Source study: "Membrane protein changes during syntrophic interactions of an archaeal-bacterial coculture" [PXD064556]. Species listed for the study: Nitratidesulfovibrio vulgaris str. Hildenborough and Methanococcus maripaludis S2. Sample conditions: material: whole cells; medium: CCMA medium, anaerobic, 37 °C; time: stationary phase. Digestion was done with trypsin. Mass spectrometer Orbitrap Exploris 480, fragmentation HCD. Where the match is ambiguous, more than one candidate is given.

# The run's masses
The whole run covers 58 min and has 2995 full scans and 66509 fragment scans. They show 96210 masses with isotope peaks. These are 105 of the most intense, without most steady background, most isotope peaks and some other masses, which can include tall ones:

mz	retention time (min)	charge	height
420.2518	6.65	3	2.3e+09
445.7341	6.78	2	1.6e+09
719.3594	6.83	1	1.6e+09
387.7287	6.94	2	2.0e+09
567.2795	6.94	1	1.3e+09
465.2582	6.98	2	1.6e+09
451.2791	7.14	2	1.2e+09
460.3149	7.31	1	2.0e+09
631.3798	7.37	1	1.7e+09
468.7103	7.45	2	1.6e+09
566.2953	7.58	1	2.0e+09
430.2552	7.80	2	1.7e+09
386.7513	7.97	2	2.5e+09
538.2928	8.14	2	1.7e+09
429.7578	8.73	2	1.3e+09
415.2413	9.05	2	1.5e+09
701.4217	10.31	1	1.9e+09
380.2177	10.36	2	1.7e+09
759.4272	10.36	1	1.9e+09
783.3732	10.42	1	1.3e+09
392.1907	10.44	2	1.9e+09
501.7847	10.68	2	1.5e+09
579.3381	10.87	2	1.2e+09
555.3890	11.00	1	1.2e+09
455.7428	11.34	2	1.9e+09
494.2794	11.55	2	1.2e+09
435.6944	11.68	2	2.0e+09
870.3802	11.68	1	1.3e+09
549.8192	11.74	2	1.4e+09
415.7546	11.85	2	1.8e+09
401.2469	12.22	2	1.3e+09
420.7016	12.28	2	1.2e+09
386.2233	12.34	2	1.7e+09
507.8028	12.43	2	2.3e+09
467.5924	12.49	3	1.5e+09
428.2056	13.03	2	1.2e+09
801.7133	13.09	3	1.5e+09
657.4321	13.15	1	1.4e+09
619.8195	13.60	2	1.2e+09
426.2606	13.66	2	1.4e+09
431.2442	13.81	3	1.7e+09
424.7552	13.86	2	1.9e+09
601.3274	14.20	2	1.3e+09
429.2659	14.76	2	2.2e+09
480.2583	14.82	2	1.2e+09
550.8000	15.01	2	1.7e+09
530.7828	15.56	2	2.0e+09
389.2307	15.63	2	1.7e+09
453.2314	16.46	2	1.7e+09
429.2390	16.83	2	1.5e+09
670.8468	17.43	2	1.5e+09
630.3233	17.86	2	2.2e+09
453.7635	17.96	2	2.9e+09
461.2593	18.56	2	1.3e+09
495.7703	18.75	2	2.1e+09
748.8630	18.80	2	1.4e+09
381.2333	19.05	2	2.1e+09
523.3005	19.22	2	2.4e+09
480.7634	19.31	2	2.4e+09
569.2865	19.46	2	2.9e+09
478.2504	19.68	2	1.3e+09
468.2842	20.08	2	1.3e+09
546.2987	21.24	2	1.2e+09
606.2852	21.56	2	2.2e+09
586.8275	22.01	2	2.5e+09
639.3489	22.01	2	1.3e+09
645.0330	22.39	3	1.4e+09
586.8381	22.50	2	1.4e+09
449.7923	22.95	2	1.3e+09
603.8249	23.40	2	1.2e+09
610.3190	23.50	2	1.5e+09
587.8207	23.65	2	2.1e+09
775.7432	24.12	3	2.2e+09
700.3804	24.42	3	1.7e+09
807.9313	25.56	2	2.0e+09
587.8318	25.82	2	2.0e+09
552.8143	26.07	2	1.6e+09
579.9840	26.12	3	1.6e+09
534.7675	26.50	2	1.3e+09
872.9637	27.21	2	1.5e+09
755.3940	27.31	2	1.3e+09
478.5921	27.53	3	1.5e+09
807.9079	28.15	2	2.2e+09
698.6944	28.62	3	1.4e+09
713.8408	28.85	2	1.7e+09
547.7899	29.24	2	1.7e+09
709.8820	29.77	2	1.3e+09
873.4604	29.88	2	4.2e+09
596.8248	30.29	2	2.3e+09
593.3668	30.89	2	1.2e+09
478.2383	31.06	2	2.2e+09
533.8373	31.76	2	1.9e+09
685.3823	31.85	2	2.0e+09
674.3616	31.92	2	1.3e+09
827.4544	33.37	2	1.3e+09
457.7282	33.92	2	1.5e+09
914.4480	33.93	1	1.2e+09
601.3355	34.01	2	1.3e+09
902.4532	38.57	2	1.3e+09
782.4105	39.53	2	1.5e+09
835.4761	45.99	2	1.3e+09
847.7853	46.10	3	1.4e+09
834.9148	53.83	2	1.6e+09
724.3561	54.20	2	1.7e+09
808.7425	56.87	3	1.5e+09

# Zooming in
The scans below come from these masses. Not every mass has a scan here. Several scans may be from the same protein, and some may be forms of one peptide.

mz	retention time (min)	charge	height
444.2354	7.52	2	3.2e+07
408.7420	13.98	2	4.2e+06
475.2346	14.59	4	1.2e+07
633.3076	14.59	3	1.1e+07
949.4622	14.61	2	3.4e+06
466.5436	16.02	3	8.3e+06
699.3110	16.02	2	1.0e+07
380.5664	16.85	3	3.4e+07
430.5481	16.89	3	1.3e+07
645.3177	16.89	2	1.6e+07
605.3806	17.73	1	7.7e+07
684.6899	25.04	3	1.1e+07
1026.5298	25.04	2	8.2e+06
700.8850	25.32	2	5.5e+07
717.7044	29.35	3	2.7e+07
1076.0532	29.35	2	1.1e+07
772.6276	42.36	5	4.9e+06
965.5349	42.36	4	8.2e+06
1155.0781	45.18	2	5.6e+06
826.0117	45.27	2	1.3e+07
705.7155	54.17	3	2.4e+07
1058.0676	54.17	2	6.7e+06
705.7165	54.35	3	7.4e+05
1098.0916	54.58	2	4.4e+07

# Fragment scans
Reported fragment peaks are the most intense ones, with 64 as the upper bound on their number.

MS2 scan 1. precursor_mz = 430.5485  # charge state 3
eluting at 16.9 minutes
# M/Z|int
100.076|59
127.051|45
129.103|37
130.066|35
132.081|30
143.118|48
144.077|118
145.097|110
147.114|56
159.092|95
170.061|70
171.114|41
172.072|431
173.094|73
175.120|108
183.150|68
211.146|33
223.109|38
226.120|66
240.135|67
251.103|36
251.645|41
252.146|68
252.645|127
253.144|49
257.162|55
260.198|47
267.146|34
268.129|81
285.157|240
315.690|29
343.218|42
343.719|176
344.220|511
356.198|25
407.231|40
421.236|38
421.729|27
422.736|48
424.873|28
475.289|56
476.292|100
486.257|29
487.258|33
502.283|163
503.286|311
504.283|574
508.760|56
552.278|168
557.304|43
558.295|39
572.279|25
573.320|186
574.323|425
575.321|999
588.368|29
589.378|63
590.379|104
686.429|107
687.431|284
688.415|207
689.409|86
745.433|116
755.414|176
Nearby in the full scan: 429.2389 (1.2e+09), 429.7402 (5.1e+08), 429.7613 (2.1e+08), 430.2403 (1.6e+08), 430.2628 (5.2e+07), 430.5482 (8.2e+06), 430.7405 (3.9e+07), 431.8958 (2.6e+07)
Peak labels: y1 +R at 175.120; y5^2+ at 315.690; y7^2+ +VD at 422.736; y9^2+ +GD at 508.760; y10^2+ +S at 552.278; precursor-NH3^3+ at 424.873; immonium W at 159.092
Shortlist:
- WSGDVDRDIAR (0.90)

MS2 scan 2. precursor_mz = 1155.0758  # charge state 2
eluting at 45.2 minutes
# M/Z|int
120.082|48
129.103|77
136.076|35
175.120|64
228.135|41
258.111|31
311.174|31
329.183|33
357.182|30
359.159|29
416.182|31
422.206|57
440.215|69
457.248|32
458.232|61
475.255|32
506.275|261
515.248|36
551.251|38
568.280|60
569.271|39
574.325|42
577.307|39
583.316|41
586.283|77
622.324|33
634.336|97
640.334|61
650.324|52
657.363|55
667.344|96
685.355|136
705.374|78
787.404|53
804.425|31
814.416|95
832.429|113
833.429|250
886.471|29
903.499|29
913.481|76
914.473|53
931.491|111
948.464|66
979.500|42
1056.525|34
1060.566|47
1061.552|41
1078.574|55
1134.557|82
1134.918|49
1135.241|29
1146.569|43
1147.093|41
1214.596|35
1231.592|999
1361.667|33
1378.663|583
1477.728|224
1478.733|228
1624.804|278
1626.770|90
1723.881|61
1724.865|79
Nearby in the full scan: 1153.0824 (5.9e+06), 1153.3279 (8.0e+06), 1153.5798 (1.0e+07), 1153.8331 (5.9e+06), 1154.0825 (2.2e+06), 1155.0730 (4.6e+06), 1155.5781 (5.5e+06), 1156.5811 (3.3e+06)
Peak labels: y1 +R at 175.120; y4 +PAY at 506.275; y5 +A at 577.307; y6 +G at 634.336; y7 +A at 705.374; y8 +Q at 833.429; y9 +D at 948.464; y10 +W at 1134.557; y11 +P at 1231.592; y12 +F at 1378.663; y13 +V at 1477.728; y14 +F at 1624.804; y15 +V at 1723.881; b3 +GLG at 228.135; b4 +T at 329.183; b5 +E at 458.232; b6 +Q at 586.283; b7 +V at 685.355; b8 +F at 832.429; b9 +V at 931.491; b10 +F at 1078.574; b4-H2O at 311.174; b5-H2O at 440.215; b6-H2O at 568.280; b7-H2O at 667.344; b8-H2O at 814.416; b9-H2O at 913.481; b9-NH3 at 914.473; b10-H2O at 1060.566; b10-NH3 at 1061.552; a7 at 657.363; a8 at 804.425; a9 at 903.499; precursor-NH3^2+ at 1146.569; internal-EQ at 258.111; internal-EQV at 357.182; internal-TEQ at 359.159; internal-GTEQ at 416.182; immonium F at 120.082; immonium Y at 136.076; y13 isotope at 1478.733
Shortlist:
- GLGTEQVFVFPWDQAGAPAYR (0.99)

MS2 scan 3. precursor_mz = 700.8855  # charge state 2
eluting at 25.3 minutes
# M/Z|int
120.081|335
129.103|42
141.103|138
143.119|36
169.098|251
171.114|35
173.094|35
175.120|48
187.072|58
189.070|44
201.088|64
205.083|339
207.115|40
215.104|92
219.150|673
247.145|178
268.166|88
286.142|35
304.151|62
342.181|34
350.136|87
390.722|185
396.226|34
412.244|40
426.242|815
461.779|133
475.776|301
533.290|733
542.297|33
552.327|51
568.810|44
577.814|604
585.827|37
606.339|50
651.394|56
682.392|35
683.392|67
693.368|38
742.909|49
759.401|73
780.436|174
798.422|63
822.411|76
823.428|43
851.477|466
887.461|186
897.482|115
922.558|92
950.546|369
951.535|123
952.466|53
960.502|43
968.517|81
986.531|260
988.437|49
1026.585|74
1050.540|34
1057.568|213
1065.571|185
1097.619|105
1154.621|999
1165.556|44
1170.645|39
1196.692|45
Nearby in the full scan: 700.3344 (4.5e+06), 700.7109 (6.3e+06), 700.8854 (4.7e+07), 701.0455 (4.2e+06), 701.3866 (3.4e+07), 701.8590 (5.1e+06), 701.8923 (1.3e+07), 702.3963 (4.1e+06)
Peak labels: y2 +DA at 205.083; y3 +V at 304.151; y7 at 759.401; y8 +Q at 887.461; y9 +V at 986.531; y10 +A at 1057.568; y11 +P at 1154.621; y11^2+ at 577.814; b2 +FV at 247.145; b9 at 1026.585; b10 +A at 1097.619; b11 +V at 1196.692; y2-H2O at 187.072; y3-H2O at 286.142; y9-H2O at 968.517; y11-H2O^2+ at 568.810; a2 at 219.150; internal-PA-CO at 141.103; internal-AV-CO at 143.119; internal-PA at 169.098; internal-AV at 171.114; internal-EA-CO at 173.094; internal-EA at 201.088; internal-VD at 215.104; internal-VPA at 268.166; internal-PAVQ at 396.226; internal-PAVQR at 552.327; internal-PAVQRV at 651.394; immonium F at 120.081
Shortlist:
- FVPAVQRVEAVDA (0.99)
Further peaks fit a co-eluting peptide: AYDVESEGGVAFR [z=2] - y1 at 175.120; b3 at 350.136; y6 at 606.339; y8 at 822.411; y11 at 1165.556

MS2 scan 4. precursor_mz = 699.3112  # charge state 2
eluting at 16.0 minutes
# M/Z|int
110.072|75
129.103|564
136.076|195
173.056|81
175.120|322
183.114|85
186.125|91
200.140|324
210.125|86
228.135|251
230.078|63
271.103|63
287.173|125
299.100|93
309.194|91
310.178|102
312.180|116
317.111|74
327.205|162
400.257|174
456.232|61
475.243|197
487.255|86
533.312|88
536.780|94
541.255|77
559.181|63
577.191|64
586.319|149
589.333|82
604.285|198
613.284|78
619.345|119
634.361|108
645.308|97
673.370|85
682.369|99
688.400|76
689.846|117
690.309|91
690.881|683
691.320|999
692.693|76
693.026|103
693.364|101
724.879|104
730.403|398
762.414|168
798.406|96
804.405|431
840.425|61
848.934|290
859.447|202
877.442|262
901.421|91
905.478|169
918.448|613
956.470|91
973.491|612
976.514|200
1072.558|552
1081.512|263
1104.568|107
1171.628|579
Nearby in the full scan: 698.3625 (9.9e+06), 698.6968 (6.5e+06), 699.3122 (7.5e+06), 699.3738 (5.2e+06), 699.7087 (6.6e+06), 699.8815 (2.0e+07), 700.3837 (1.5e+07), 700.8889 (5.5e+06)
Peak labels: y1 +R at 175.120; y2 +H at 312.180; y3 +Y at 475.243; y4 +E at 604.285; y5 +S at 691.320; y6 +L at 804.405; y7 +N at 918.448; y8 +Y at 1081.512; y8^2+ at 541.255; y10^2+ +GS at 613.284; b2 +GD at 173.056; b3 +G at 230.078; b4 +S at 317.111; y7-NH3 at 901.421; b4-H2O at 299.100; b6-NH3 at 577.191; precursor-H2O^2+ at 690.309; immonium H at 110.072; immonium Y at 136.076
Shortlist:
- GDGSYNLSEYHR (0.99)
Further peaks fit a co-eluting peptide: QVVVNEGPSWKR [z=2] - b2 at 228.135; b3 at 327.205; y6 at 730.403; y7 at 859.447; y8 at 973.491; y9 at 1072.558; y10 at 1171.628

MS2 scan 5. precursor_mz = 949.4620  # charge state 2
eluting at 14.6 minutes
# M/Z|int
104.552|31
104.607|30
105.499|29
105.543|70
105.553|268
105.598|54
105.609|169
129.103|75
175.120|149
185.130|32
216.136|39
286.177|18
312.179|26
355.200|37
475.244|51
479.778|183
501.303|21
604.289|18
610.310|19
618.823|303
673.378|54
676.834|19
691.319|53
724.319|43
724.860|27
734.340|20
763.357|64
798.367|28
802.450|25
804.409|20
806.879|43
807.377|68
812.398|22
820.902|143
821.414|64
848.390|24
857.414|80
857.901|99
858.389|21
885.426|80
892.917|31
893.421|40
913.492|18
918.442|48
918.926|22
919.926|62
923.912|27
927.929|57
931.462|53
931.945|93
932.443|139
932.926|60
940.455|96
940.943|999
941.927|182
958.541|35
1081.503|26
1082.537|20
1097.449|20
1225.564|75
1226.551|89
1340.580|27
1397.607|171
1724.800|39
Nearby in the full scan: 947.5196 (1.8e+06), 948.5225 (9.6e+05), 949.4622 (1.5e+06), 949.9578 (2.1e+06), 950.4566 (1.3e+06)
Relative to scan 4, the neutral mass is about 500.30 Da heavier. Shared peaks include that scan's y1, y2, y3, y4, y5, y6, y7 and y8.
Peak labels: y1 +R at 175.120; y2 +H at 312.179; y3 +Y at 475.244; y4 +E at 604.289; y5 +S at 691.319; y6 +L at 804.409; y7 +N at 918.442; y8 +Y at 1081.503; y10 +GS at 1225.564; y11 +D at 1340.580; y12 +G at 1397.607; y13^2+ +K at 763.357; y14^2+ +S at 806.879; y16^2+ +AT at 892.917; b2 +IA at 185.130; b3 +T at 286.177; b5 +SK at 501.303; y14-NH3^2+ at 798.367; y15-H2O^2+ at 848.390; b4-H2O at 355.200; precursor-H2O^2+ at 940.455; precursor-NH3^2+ at 940.943; internal-SK at 216.136; y14^2+ isotope at 807.377; y16^2+ isotope at 893.421
Shortlist:
- IATSKGDGSYNLSEYHR (0.99)

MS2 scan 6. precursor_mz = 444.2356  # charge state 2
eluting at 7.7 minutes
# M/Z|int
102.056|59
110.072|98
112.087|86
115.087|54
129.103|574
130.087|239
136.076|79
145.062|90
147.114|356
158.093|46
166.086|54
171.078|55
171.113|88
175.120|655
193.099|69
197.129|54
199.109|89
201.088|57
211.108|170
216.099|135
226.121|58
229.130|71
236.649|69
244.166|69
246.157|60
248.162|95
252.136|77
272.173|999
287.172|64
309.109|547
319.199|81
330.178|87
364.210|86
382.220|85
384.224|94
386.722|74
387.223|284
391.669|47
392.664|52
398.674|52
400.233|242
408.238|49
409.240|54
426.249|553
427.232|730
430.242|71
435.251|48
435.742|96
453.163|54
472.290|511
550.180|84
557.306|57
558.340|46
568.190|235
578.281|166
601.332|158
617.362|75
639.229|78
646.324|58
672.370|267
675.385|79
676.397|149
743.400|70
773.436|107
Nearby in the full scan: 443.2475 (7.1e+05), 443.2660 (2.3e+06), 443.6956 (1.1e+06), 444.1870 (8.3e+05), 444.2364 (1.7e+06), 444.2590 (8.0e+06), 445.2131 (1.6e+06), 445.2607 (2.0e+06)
Peak labels: y1 +R at 175.120; y4 +PVT at 472.290; y4^2+ at 236.649; y5 +E at 601.332; y6 +A at 672.370; b2 +SG at 145.062; b3 +A at 216.099; y1-NH3 at 158.093; immonium E at 102.056; immonium R-NH3 at 112.087
Shortlist:
- SGAAEPVTR (0.99)

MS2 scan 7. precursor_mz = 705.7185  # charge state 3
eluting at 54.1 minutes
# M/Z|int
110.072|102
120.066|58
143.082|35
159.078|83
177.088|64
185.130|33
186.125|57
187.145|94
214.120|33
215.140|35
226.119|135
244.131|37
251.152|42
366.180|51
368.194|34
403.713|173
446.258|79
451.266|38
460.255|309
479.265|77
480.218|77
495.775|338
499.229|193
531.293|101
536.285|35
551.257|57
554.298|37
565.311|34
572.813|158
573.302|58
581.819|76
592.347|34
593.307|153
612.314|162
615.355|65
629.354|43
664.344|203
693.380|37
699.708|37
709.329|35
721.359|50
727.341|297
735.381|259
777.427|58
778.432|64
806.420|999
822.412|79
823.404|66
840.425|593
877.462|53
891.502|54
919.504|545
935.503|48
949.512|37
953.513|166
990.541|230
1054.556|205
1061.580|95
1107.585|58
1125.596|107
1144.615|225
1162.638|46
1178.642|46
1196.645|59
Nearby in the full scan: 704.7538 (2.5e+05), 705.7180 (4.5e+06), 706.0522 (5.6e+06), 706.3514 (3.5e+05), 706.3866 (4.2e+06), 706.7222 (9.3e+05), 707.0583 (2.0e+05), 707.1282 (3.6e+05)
Peak labels: y1 +T at 120.066; y2 +G at 177.088; y5 +HGQ at 499.229; y6 +L at 612.314; y7 +D at 727.341; y8 +L at 840.425; y9 +I at 953.513; y10 +T at 1054.556; y11 +A at 1125.596; b2 +NV at 214.120; b4 +EH at 480.218; b5 +L at 593.307; b6 +A at 664.344; b7 +A at 735.381; b7^2+ at 368.194; b8 +A at 806.420; b8^2+ at 403.713; b9 +I at 919.504; b9^2+ at 460.255; b10 +A at 990.541; b10^2+ at 495.775; b11 +A at 1061.580; b11^2+ at 531.293; b12^2+ +T at 581.819; y2-H2O at 159.078; y7-H2O at 709.329; y8-H2O at 822.412; y8-NH3 at 823.404; y9-H2O at 935.503; y11-H2O at 1107.585; y11-H2O^2+ at 554.298; b12-H2O at 1144.615; b12-H2O^2+ at 572.813; b12-NH3^2+ at 573.302; b13-H2O^2+ at 629.354; a2 at 186.125; a5 at 565.311; precursor-H2O^3+ at 699.708; internal-AA at 143.082; internal-LA at 185.130; internal-TI-CO at 187.145; internal-TI at 215.140; internal-AAT-H2O at 226.119; internal-AAT at 244.131; internal-HL at 251.152; internal-VEH at 366.180; internal-VEHL at 479.265; immonium H at 110.072
Shortlist:
- NVEHLAAAIAATILDLHGQGT (0.99)

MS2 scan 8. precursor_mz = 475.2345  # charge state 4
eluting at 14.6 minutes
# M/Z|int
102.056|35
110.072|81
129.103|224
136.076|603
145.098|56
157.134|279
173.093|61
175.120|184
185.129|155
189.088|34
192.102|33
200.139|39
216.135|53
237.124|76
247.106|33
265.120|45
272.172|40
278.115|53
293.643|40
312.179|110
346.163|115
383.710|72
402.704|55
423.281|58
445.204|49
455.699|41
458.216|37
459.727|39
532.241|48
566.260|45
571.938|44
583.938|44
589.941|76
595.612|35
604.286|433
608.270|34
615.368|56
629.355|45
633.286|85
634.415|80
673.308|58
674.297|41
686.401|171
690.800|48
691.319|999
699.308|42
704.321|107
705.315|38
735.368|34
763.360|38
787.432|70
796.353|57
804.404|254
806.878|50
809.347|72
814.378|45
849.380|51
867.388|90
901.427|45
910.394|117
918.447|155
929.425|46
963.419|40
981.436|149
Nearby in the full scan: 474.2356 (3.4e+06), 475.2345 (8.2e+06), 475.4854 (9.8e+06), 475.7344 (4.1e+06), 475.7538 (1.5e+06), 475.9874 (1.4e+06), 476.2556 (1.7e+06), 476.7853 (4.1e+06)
Same neutral mass as scan 5, at another charge and at about the same time. Recurring here: that scan's y1, y2, y4, y5, y6, y7, y13^2+ and y14^2+.
Peak labels: y1 +R at 175.120; y2 +H at 312.179; y4 +EY at 604.286; y5 +S at 691.319; y5^2+ at 346.163; y6 +L at 804.404; y6^2+ at 402.704; y7 +N at 918.447; y7^2+ at 459.727; y12^2+ at 699.308; y13^2+ +K at 763.360; y14^2+ +S at 806.878; y15^3+ +T at 571.938; y16^3+ +A at 595.612; b2 +IA at 185.129; y3-NH3 at 458.216; y4-H2O^2+ at 293.643; y5-H2O at 673.308; y5-NH3 at 674.297; y7-NH3 at 901.427; y12-NH3^2+ at 690.800; a2 at 157.134; internal-AT-CO at 145.098; internal-AT at 173.093; internal-TS at 189.088; internal-SK at 216.135; internal-YN at 278.115; immonium E at 102.056; immonium H at 110.072; immonium Y at 136.076
Shortlist:
- IATSKGDGSYNLSEYHR (0.99)

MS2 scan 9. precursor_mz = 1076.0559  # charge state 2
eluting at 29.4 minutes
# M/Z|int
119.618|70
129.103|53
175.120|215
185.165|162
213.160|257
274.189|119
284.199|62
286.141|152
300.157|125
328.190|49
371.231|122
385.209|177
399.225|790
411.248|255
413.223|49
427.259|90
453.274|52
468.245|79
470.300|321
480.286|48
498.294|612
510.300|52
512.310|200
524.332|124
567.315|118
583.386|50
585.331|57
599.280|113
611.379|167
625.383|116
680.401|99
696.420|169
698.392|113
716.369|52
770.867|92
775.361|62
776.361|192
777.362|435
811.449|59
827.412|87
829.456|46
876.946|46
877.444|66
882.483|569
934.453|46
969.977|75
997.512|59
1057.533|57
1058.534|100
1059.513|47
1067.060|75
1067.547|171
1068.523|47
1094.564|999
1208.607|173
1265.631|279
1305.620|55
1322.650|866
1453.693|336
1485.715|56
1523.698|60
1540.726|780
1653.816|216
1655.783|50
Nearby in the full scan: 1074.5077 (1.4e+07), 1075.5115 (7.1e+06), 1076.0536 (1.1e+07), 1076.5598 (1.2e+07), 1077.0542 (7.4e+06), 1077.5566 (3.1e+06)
Peak labels: y1 +R at 175.120; y2 +V at 274.189; y3 +H at 411.248; y4 +L at 524.332; y5 +T at 625.383; y6 +A at 696.420; y8 +GE at 882.483; y9 +D at 997.512; y10 +P at 1094.564; y11 +N at 1208.607; y12 +G at 1265.631; y13 +G at 1322.650; y14 +M at 1453.693; y15 +S at 1540.726; y15^2+ at 770.867; y16 +I at 1653.816; y16^2+ at 827.412; y17^2+ +V at 876.946; y18^2+ +D at 934.453; y19^2+ +A at 969.977; b2 +VL at 213.160; b3 +A at 284.199; b4 +D at 399.225; b5 +V at 498.294; b6 +I at 611.379; b8 +SM at 829.456; b11 +GGN at 1057.533; y13-NH3 at 1305.620; y15-NH3 at 1523.698; b5-H2O at 480.286; b7-H2O at 680.401; b8-H2O at 811.449; a2 at 185.165; a4 at 371.231; a5 at 470.300; a6 at 583.386; precursor-NH3^2+ at 1067.547; internal-ADV at 286.141; internal-LAD at 300.157; internal-DVI at 328.190; y17^2+ isotope at 877.444
Shortlist:
- VLADVISMGGNPDGEATLHVR (0.99)

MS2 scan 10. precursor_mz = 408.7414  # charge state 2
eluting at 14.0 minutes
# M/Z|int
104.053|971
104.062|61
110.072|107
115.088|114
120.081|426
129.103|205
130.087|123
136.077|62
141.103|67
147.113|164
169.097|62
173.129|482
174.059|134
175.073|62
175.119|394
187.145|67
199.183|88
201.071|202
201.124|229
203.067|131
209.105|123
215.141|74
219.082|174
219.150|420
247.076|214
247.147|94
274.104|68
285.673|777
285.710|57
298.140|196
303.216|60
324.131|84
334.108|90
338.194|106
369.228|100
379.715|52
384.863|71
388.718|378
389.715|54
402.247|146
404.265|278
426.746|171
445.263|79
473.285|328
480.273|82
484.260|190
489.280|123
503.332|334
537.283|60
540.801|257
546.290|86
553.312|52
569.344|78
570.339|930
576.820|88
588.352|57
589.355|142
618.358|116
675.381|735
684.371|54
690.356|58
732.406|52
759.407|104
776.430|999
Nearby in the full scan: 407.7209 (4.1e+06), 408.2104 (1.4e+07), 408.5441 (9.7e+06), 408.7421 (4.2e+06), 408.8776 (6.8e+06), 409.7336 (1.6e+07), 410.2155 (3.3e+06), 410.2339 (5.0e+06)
Relative to scan 3, this peptide measures about 584.29 Da lighter. The peaks in common include that scan's b2. Moved by the same mass, divided by the ion's charge: scan 3's y9 to 402.247 (y3 here), y10 to 473.285 (y4 here), y11 to 570.339 (y5 here), y11^2+ to 285.673 (y5^2+ here).
Peak labels: y1 +R at 175.119; y3 +VQ at 402.247; y4 +A at 473.285; y5 +P at 570.339; y5^2+ at 285.673; b2 +FV at 247.147; y5-NH3 at 553.312; a2 at 219.150; immonium F at 120.081
Shortlist:
- FVPAVQR (0.95)
Further peaks fit a co-eluting peptide: MDSLTGDVTKR [z=3] - b2 at 247.076; y2 at 303.216; b3 at 334.108; y3 at 404.265; y4 at 503.332; y5 at 618.358; y6 at 675.381; y7 at 776.430

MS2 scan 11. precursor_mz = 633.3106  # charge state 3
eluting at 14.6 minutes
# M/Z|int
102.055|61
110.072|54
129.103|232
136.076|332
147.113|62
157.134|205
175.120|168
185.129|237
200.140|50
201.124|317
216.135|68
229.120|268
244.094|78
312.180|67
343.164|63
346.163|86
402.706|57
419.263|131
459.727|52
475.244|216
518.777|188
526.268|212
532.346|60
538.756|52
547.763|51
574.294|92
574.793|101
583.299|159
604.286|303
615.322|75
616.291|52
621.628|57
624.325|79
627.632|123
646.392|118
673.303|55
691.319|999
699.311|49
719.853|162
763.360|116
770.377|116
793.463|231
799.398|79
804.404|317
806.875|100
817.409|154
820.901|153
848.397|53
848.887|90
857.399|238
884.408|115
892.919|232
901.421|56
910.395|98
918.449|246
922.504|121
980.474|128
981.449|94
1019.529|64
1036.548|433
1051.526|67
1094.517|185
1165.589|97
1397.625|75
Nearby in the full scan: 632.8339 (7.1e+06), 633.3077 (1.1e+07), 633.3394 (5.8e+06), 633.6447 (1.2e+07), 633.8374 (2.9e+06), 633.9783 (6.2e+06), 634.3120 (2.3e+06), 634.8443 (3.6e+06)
The same neutral mass as scan 5, at another charge and at about the same time. Recurring here: scan 5's y4, y5, y6, y7, y12, y13^2+, y14^2+ and y16^2+.
Peak labels: y1 +R at 175.120; y2 +H at 312.180; y3 +Y at 475.244; y4 +E at 604.286; y5 +S at 691.319; y5^2+ at 346.163; y6 +L at 804.404; y6^2+ at 402.706; y7 +N at 918.449; y7^2+ at 459.727; y12 at 1397.625; y12^2+ at 699.311; y13^2+ +K at 763.360; y14^2+ +S at 806.875; y15^2+ +T at 857.399; y16^2+ +A at 892.919; b2 +IA at 185.129; b9 at 817.409; b10 +Y at 980.474; b11 +N at 1094.517; b11^2+ at 547.763; y5-H2O at 673.303; y7-NH3 at 901.421; y15-H2O^2+ at 848.397; y15-NH3^2+ at 848.887; y16-NH3^2+ at 884.408; b9-H2O at 799.398; b11-H2O^2+ at 538.756; a2 at 157.134; precursor-NH3^3+ at 627.632; internal-LS at 201.124; internal-SK at 216.135; immonium E at 102.055; immonium H at 110.072; immonium Y at 136.076
Shortlist:
- IATSKGDGSYNLSEYHR (0.99)
Further peaks fit a co-eluting peptide: VENEFNIGSKK [z=2] - y1 at 147.113; b2 at 229.120; b3 at 343.164; y4 at 419.263; y5 at 532.346; y6 at 646.392; y7 at 793.463; y8 at 922.504; y9 at 1036.548; y10 at 1165.589

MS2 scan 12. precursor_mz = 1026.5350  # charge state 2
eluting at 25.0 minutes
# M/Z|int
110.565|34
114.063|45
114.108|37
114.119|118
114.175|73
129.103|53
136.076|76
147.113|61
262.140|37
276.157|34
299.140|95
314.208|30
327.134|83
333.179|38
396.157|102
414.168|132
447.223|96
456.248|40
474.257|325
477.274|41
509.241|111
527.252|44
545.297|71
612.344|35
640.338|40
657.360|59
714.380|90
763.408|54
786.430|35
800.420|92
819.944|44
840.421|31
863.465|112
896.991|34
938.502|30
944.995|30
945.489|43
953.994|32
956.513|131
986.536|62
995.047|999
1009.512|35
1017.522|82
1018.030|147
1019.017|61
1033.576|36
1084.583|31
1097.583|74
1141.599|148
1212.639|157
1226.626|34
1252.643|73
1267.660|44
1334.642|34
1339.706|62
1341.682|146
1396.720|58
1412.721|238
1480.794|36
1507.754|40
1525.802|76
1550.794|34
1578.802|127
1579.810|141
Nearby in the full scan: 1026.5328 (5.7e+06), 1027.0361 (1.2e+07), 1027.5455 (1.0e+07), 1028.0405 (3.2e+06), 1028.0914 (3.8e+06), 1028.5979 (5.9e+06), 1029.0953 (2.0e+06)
Peak labels: y1 +K at 147.113; y2 +E at 276.157; y4 +PT at 474.257; y5 +A at 545.297; y8 +PSA at 800.420; y9 +R at 956.513; y10 +Q at 1084.583; y11 +G at 1141.599; y12 +A at 1212.639; y13 +E at 1341.682; y14 +A at 1412.721; y15 +L at 1525.802; y15^2+ at 763.408; y16^2+ +L at 819.944; y17^2+ +S at 863.465; y18^2+ +Y at 944.995; b2 +YY at 327.134; b3 +S at 414.168; b4 +L at 527.252; b5 +L at 640.338; b7 +AE at 840.421; b11 at 1252.643; b14 +PSA at 1507.754; b15 +A at 1578.802; y1-H2O at 129.103; y4-H2O at 456.248; y9-H2O at 938.502; b3-H2O at 396.157; b4-H2O at 509.241; a2 at 299.140; a5 at 612.344; a15 at 1550.794; precursor-H2O^2+ at 1017.522; internal-SLL at 314.208; internal-YSLL at 477.274; immonium Y at 136.076; y18^2+ isotope at 945.489; precursor-H2O^2+ isotope at 1018.030; b15 isotope at 1579.810
Shortlist:
- YYSLLAEAGQRPSAAPTEK (0.99)

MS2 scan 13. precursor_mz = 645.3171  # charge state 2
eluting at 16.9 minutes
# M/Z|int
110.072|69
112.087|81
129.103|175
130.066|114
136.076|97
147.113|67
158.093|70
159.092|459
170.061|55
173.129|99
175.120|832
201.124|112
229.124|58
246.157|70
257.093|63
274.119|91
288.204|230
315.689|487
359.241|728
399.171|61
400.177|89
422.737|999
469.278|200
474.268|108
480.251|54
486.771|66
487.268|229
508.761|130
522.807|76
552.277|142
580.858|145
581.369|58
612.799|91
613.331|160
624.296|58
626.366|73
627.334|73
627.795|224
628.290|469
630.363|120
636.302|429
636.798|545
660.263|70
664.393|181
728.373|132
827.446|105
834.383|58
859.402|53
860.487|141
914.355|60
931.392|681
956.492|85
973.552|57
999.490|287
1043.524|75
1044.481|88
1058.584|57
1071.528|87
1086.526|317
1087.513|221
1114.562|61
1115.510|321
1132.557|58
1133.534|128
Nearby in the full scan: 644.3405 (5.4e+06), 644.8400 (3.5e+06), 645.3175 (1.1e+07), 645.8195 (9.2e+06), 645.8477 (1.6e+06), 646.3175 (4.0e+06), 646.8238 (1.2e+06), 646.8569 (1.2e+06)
Same neutral mass as scan 1, at another charge and at about the same time. Recurring here: scan 1's y1, y5^2+, y7^2+, y9^2+ and y10^2+.
Peak labels: y1 +R at 175.120; y2 +A at 246.157; y3 +I at 359.241; y4 +D at 474.268; y5^2+ +R at 315.689; y7^2+ +VD at 422.737; y8^2+ +D at 480.251; y9^2+ +G at 508.761; y10^2+ +S at 552.277; b2 +WS at 274.119; b6 at 660.263; b8 +RD at 931.392; b9 +I at 1044.481; b10 +A at 1115.510; y1-NH3 at 158.093; y6-NH3 at 728.373; y7-NH3 at 827.446; y9-NH3 at 999.490; y10-NH3 at 1086.526; b7-NH3^2+ at 400.177; a10 at 1087.513; precursor-NH3^2+ at 636.798; immonium R-NH3 at 112.087; immonium W at 159.092
Shortlist:
- WSGDVDRDIAR (0.99)

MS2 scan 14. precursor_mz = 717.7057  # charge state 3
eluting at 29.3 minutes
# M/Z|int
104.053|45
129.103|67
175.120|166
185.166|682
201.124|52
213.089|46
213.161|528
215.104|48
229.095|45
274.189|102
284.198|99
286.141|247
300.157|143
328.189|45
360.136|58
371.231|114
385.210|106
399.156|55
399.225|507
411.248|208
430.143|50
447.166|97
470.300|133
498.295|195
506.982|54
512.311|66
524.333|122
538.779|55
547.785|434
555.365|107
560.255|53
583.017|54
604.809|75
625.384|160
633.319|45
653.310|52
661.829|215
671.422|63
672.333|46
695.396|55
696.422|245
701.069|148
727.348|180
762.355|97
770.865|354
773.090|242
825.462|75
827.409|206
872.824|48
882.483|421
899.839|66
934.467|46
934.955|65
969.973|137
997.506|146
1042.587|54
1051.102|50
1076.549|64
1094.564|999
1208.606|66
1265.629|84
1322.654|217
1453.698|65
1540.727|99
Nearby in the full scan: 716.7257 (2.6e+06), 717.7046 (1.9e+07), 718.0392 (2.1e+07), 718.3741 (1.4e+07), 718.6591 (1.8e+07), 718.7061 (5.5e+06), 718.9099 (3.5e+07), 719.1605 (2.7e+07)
Same neutral mass as scan 9, at another charge and at about the same time. Recurring here: scan 9's y11, y12, y13, y14, y15, y15^2+, y16^2+ and y19^2+.
Peak labels: y1 +R at 175.120; y2 +V at 274.189; y3 +H at 411.248; y4 +L at 524.333; y5 +T at 625.384; y6 +A at 696.422; y7 +E at 825.462; y8 +G at 882.483; y9 +D at 997.506; y10 +P at 1094.564; y10^2+ at 547.785; y11 +N at 1208.606; y11^2+ at 604.809; y12 +G at 1265.629; y12^2+ at 633.319; y13 +G at 1322.654; y13^2+ at 661.829; y14 +M at 1453.698; y14^2+ at 727.348; y15 +S at 1540.727; y15^2+ at 770.865; y16^2+ +I at 827.409; y19^2+ +ADV at 969.973; b2 +VL at 213.161; b3 +A at 284.198; b4 +D at 399.225; b5 +V at 498.295; y10-H2O at 1076.549; y10-H2O^2+ at 538.779; y13-NH3^2+ at 653.310; y15-NH3^2+ at 762.355; a2 at 185.166; a4 at 371.231; a5 at 470.300; internal-IS at 201.124; internal-PD at 213.089; internal-DV at 215.104; internal-GGN at 229.095; internal-ADV at 286.141; internal-LAD at 300.157; internal-DVI at 328.189; internal-MGGN at 360.136; internal-PDGE at 399.156; immonium M at 104.053
Shortlist:
- VLADVISMGGNPDGEATLHVR (0.99)

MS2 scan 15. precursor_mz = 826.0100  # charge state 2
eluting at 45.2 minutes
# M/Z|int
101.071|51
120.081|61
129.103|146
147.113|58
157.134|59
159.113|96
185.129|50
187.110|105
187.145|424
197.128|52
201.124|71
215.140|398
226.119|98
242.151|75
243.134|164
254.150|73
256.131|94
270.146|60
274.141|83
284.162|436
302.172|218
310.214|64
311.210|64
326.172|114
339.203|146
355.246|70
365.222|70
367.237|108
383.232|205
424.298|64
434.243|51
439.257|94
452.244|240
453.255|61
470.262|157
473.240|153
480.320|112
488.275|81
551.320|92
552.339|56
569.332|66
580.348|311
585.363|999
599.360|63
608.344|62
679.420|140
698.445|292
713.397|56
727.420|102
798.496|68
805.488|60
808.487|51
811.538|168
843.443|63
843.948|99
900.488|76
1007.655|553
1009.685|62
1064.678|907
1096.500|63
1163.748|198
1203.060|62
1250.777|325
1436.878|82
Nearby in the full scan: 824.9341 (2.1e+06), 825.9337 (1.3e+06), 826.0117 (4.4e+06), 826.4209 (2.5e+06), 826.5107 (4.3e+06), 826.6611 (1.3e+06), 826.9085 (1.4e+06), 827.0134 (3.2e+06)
Peak labels: y1 +K at 147.113; y5 at 585.363; y6 +I at 698.445; y7 +I at 811.538; y9 +PV at 1007.655; y10 +G at 1064.678; y11 +V at 1163.748; y12 +S at 1250.777; y14 +SV at 1436.878; b2 +TL at 215.140; b3 +S at 302.172; b5 +VS at 488.275; y1-H2O at 129.103; b2-H2O at 197.128; b3-H2O at 284.162; b4-H2O at 383.232; b5-H2O at 470.262; b6-H2O at 569.332; a2 at 187.145; internal-SV-CO at 159.113; internal-SV at 187.110; internal-LS at 201.124; internal-VGP at 254.150; internal-SVS-H2O at 256.131; internal-SVS at 274.141; internal-PVI at 310.214; internal-IPD at 326.172; internal-GPVI at 367.237; internal-IIPD at 439.257
Shortlist:
- TLSVSVGPVIIPDILK (0.99)

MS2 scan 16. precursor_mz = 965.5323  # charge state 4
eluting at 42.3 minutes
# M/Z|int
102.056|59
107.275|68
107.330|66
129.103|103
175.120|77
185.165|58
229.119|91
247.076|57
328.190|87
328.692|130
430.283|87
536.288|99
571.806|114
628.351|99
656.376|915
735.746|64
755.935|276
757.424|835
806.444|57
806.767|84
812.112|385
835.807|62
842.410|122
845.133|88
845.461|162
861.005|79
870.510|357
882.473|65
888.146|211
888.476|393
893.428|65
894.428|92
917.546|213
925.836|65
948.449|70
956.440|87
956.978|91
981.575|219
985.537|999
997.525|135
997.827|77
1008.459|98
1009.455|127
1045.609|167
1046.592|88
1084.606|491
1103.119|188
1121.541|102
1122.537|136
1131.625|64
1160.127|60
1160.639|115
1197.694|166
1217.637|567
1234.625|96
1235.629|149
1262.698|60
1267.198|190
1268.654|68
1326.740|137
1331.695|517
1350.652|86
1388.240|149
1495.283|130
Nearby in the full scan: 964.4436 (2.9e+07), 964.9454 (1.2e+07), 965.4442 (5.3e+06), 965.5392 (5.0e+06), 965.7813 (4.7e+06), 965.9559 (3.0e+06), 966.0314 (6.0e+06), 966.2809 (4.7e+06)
Peak labels: y1 +R at 175.120; y4 +GVV at 430.283; y6 +PE at 656.376; y6^2+ at 328.692; y7 +T at 757.424; y8 +I at 870.510; y9 +D at 985.537; y10 +V at 1084.606; y11 +L at 1197.694; y12 +E at 1326.740; b9^2+ at 536.288; b10^2+ +A at 571.806; b11^2+ +I at 628.351; b13^2+ +VR at 755.935; b15^2+ +PL at 861.005; b16^2+ +L at 917.546; b17^2+ +Q at 981.575; b18^2+ +Q at 1045.609; b19^2+ +D at 1103.119; b19^3+ at 735.746; b20^2+ +G at 1131.625; b21^2+ +G at 1160.127; b22^2+ +D at 1217.637; b22^3+ at 812.112; b23^2+ +V at 1267.198; b23^3+ at 845.133; b24^2+ +E at 1331.695; b24^3+ at 888.146; b25^2+ +L at 1388.240; b25^3+ at 925.836; b27^2+ +VD at 1495.283; internal-VE at 229.119; internal-LVD at 328.190; immonium E at 102.056; b23^3+ isotope at 845.461; b24^3+ isotope at 888.476
Shortlist:
- MRDKVEQALAIVRPLLQQDGGDVELVDITPEGVVR (0.99)

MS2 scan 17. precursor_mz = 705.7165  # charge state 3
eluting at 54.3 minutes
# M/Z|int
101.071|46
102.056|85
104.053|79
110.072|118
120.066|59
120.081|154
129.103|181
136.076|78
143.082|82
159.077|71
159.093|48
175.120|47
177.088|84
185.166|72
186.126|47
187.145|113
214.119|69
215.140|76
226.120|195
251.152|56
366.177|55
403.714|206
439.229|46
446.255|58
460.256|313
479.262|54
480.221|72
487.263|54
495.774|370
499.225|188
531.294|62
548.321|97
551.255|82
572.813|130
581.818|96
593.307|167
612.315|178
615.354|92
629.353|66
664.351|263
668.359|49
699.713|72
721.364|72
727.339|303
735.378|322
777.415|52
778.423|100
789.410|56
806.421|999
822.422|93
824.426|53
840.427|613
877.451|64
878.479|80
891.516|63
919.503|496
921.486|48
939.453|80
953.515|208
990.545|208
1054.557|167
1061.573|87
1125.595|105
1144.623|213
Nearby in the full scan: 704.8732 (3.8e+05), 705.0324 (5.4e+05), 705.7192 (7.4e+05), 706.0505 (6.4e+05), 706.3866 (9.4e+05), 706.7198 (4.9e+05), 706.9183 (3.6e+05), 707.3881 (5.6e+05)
The same precursor as scan 7 and at about the same time. Recurring here: scan 7's y2, y5, y6, y7, y8, y9, y10 and y11.
Peak labels: y1 +T at 120.066; y2 +G at 177.088; y5 +HGQ at 499.225; y6 +L at 612.315; y7 +D at 727.339; y8 +L at 840.427; y9 +I at 953.515; y10 +T at 1054.557; y11 +A at 1125.595; b2 +NV at 214.119; b4 +EH at 480.221; b5 +L at 593.307; b6 +A at 664.351; b7 +A at 735.378; b8 +A at 806.421; b8^2+ at 403.714; b9 +I at 919.503; b9^2+ at 460.256; b10 +A at 990.545; b10^2+ at 495.774; b11 +A at 1061.573; b11^2+ at 531.294; b12^2+ +T at 581.818; y1-H2O at 102.056; y2-H2O at 159.077; y8-H2O at 822.422; y18-NH3^2+ at 878.479; b10-NH3^2+ at 487.263; b12-H2O at 1144.623; b12-H2O^2+ at 572.813; b13-H2O^2+ at 629.353; a2 at 186.126; a8 at 778.423; precursor-H2O^3+ at 699.713; internal-AA at 143.082; internal-TI-CO at 187.145; internal-TI at 215.140; internal-HL at 251.152; internal-VEH at 366.177; internal-VEHL at 479.262; immonium Q at 101.071; immonium H at 110.072
Shortlist:
- NVEHLAAAIAATILDLHGQGT (0.99)

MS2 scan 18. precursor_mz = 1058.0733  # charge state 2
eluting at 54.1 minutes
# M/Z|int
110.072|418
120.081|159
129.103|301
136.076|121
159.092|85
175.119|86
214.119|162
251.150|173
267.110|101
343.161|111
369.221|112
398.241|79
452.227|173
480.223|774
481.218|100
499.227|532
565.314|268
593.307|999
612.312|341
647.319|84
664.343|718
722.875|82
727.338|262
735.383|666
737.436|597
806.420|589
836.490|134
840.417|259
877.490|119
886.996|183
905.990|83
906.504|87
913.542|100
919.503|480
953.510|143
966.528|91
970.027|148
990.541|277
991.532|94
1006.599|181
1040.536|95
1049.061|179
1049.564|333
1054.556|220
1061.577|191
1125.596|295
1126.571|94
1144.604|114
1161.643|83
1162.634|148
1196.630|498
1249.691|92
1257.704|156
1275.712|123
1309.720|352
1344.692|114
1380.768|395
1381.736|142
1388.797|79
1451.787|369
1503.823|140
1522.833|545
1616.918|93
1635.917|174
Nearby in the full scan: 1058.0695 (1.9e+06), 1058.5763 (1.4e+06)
Same neutral mass as scan 7, in a different charge state and at about the same time. Shared peaks include scan 7's b11, y5, y6, y7, y8, y9, y10 and y11.
Peak labels: y5 at 499.227; y6 +L at 612.312; y7 +D at 727.338; y8 +L at 840.417; y9 +I at 953.510; y10 +T at 1054.556; y11 +A at 1125.596; y12 +A at 1196.630; y13 +I at 1309.720; y14 +A at 1380.768; y15 +A at 1451.787; y16 +A at 1522.833; y17 +L at 1635.917; y18^2+ +H at 886.996; b2 +NV at 214.119; b3 +E at 343.161; b4 +H at 480.223; b5 +L at 593.307; b6 +A at 664.343; b7 +A at 735.383; b8 +A at 806.420; b9 +I at 919.503; b10 +A at 990.541; b11 +A at 1061.577; b12 +T at 1162.634; b13 +I at 1275.712; b14 +L at 1388.797; b15 +D at 1503.823; b16 +L at 1616.918; b17^2+ +H at 877.490; b18^2+ +G at 905.990; b19^2+ +Q at 970.027; y5-H2O at 481.218; b6-NH3 at 647.319; b12-H2O at 1144.604; b13-H2O at 1257.704; a4 at 452.227; a5 at 565.314; precursor-H2O^2+ at 1049.061; precursor-NH3^2+ at 1049.564; internal-HL at 251.150; internal-EH at 267.110; immonium H at 110.072
Shortlist:
- NVEHLAAAIAATILDLHGQGT (0.99)

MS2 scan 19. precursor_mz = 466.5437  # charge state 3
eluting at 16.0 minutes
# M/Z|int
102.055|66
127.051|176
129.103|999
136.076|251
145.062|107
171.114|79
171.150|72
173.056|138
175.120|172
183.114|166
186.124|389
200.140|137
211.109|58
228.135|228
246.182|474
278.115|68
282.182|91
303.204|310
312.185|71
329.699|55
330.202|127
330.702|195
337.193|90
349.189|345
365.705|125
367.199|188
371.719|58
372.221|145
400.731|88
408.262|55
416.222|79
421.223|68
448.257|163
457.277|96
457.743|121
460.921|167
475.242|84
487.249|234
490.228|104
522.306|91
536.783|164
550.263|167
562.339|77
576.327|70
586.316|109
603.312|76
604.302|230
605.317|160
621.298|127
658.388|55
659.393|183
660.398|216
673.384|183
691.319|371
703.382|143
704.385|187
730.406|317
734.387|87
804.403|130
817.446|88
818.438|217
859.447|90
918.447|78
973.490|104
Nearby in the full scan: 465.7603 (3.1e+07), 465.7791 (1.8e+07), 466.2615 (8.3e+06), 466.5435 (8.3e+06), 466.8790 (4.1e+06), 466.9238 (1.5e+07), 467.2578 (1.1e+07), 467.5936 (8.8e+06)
The same neutral mass as scan 4, at another charge and at about the same time. Shared peaks include that scan's b2, y1, y3, y5, y6 and y7.
Peak labels: y1 +R at 175.120; y3 +YH at 475.242; y5 +SE at 691.319; y6 +L at 804.403; y7 +N at 918.447; b2 +GD at 173.056; a2 at 145.062; immonium E at 102.055; immonium Y at 136.076
Shortlist:
- GDGSYNLSEYHR (0.90)
Further peaks fit a co-eluting peptide: QVVVNEGPSWKR [z=3] - b2 at 228.135; y4 at 576.327; y5 at 673.384; y6 at 730.406; y7 at 859.447; y8 at 973.490

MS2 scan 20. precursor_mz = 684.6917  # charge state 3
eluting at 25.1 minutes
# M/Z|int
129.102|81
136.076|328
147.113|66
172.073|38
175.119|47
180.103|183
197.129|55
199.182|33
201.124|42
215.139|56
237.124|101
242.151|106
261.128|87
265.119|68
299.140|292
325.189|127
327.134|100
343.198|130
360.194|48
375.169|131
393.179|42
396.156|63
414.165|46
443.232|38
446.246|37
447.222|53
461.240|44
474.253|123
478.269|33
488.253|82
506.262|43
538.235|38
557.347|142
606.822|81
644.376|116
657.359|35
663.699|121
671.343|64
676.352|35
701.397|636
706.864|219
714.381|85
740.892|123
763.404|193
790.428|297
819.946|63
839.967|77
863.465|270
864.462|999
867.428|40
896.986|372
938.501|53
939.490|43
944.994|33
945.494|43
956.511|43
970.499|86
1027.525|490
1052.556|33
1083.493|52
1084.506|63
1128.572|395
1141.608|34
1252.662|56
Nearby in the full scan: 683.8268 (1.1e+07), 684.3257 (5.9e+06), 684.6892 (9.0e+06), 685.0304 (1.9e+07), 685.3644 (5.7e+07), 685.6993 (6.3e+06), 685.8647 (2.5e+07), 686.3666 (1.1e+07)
Same neutral mass as scan 12, in a different charge state and at about the same time. The peaks in common include scan 12's y1, y4, y9, y11, y15^2+, y16^2+, y17^2+ and y18^2+.
Peak labels: y1 +K at 147.113; y4 +PTE at 474.253; y9 at 956.511; y11 +GQ at 1141.608; y12^2+ +A at 606.822; y13^2+ +E at 671.343; y14^2+ +A at 706.864; y15^2+ +L at 763.404; y16^2+ +L at 819.946; y17^2+ +S at 863.465; y18^2+ +Y at 944.994; b2 +YY at 327.134; b3 +S at 414.165; y1-H2O at 129.102; y3-H2O^2+ at 180.103; y9-H2O at 938.501; y9-NH3 at 939.490; b3-H2O at 396.156; a2 at 299.140; immonium Y at 136.076; y18^2+ isotope at 945.494
Shortlist:
- YYSLLAEAGQRPSAAPTEK (0.99)
Further peaks fit a co-eluting peptide: GAITYYGSPTALR [z=2] - y1 at 175.119; b3 at 242.151; b4 at 343.198; b5 at 506.262; y6 at 644.376; y7 at 701.397; y8 at 864.462; y9 at 1027.525; y10 at 1128.572

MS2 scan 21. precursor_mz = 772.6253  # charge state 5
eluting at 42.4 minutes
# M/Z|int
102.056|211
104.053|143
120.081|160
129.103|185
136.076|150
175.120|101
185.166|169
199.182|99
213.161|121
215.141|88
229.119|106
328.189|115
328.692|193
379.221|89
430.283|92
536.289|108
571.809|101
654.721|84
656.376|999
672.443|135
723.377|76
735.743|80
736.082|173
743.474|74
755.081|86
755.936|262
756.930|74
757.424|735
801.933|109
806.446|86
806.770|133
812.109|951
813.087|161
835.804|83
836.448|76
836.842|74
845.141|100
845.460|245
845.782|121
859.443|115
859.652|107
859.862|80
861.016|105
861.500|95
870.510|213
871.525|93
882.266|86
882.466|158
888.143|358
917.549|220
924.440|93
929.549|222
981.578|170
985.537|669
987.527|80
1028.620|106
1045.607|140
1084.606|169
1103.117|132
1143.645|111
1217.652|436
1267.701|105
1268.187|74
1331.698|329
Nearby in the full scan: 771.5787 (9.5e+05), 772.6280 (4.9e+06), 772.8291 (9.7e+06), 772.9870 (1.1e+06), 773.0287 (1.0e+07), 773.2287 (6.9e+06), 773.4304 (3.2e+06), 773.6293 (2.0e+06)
Same neutral mass as scan 16, at another charge and at about the same time. Shared peaks include that scan's y1, y4, y6, y6^2+, y7, y8, y9 and y10.
Peak labels: y1 +R at 175.120; y4 +GVV at 430.283; y6 +PE at 656.376; y6^2+ at 328.692; y7 +T at 757.424; y7^2+ at 379.221; y8 +I at 870.510; y9 +D at 985.537; y10 +V at 1084.606; b9^2+ at 536.289; b10^2+ +A at 571.809; b13^2+ +IVR at 755.936; b15^2+ +PL at 861.016; b16^2+ +L at 917.549; b17^2+ +Q at 981.578; b17^3+ at 654.721; b18^2+ +Q at 1045.607; b19^2+ +D at 1103.117; b19^3+ at 735.743; b22^2+ +GGD at 1217.652; b22^3+ at 812.109; b23^3+ +V at 845.141; b24^2+ +E at 1331.698; b24^3+ at 888.143; internal-IV-CO at 185.166; internal-IV at 213.161; internal-IT at 215.141; internal-VE at 229.119; internal-LVD at 328.189; immonium E at 102.056; immonium M at 104.053; b19^3+ isotope at 736.082
Shortlist:
- MRDKVEQALAIVRPLLQQDGGDVELVDITPEGVVR (0.90)

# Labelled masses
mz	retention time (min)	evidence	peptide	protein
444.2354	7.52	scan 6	SGAAEPVTR	Lipoprotein, putative (Q726I0)
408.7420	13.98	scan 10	FVPAVQR	NifU family protein (Q728Q0)
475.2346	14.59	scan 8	IATSKGDGSYNLSEYHR	Lipoprotein, putative (Q726I0)
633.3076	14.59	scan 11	IATSKGDGSYNLSEYHR	Lipoprotein, putative (Q726I0)
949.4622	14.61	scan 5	IATSKGDGSYNLSEYHR	Lipoprotein, putative (Q726I0)
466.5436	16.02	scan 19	GDGSYNLSEYHR	Lipoprotein, putative (Q726I0)
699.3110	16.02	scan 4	GDGSYNLSEYHR	Lipoprotein, putative (Q726I0)
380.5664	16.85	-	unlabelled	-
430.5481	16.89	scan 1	WSGDVDRDIAR	Lipoprotein, putative (Q726I0)
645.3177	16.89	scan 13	WSGDVDRDIAR	Lipoprotein, putative (Q726I0)
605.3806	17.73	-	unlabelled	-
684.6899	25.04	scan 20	YYSLLAEAGQRPSAAPTEK	Lipoprotein, putative (Q726I0)
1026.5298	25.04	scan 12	YYSLLAEAGQRPSAAPTEK	Lipoprotein, putative (Q726I0)
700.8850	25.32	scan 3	FVPAVQRVEAVDA	NifU family protein (Q728Q0)
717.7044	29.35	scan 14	VLADVISMGGNPDGEATLHVR	Lipoprotein, putative (Q726I0)
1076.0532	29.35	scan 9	VLADVISMGGNPDGEATLHVR	Lipoprotein, putative (Q726I0)
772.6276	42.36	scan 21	MRDKVEQALAIVRPLLQQDGGDVELVDITPEGVVR	NifU family protein (Q728Q0)
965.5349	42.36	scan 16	MRDKVEQALAIVRPLLQQDGGDVELVDITPEGVVR	NifU family protein (Q728Q0)
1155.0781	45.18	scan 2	GLGTEQVFVFPWDQAGAPAYR	Lipoprotein, putative (Q726I0)
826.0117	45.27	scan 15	TLSVSVGPVIIPDILK	Lipoprotein, putative (Q726I0)
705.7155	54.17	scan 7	NVEHLAAAIAATILDLHGQGT	Lipoprotein, putative (Q726I0)
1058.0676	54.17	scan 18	NVEHLAAAIAATILDLHGQGT	Lipoprotein, putative (Q726I0)
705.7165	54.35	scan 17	NVEHLAAAIAATILDLHGQGT	Lipoprotein, putative (Q726I0)
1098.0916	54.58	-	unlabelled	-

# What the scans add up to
- Scans 1, 2, 4, 5, 6, 7, 8, 9, 11, 12, 13, 14, 15, 17, 18, 19 and 20: 9 peptides of Lipoprotein, putative (DVU_3128, Q726I0, Nitratidesulfovibrio vulgaris). These scans cover residues 32-66, 70-97, 106-147, 154-162 and 185-205 of its 205 residues.
- Scans 3, 10, 16 and 21: 3 peptides of NifU family protein (DVU_2553, Q728Q0, Nitratidesulfovibrio vulgaris). These scans cover residues 7-41 and 69-81 of its 81 residues.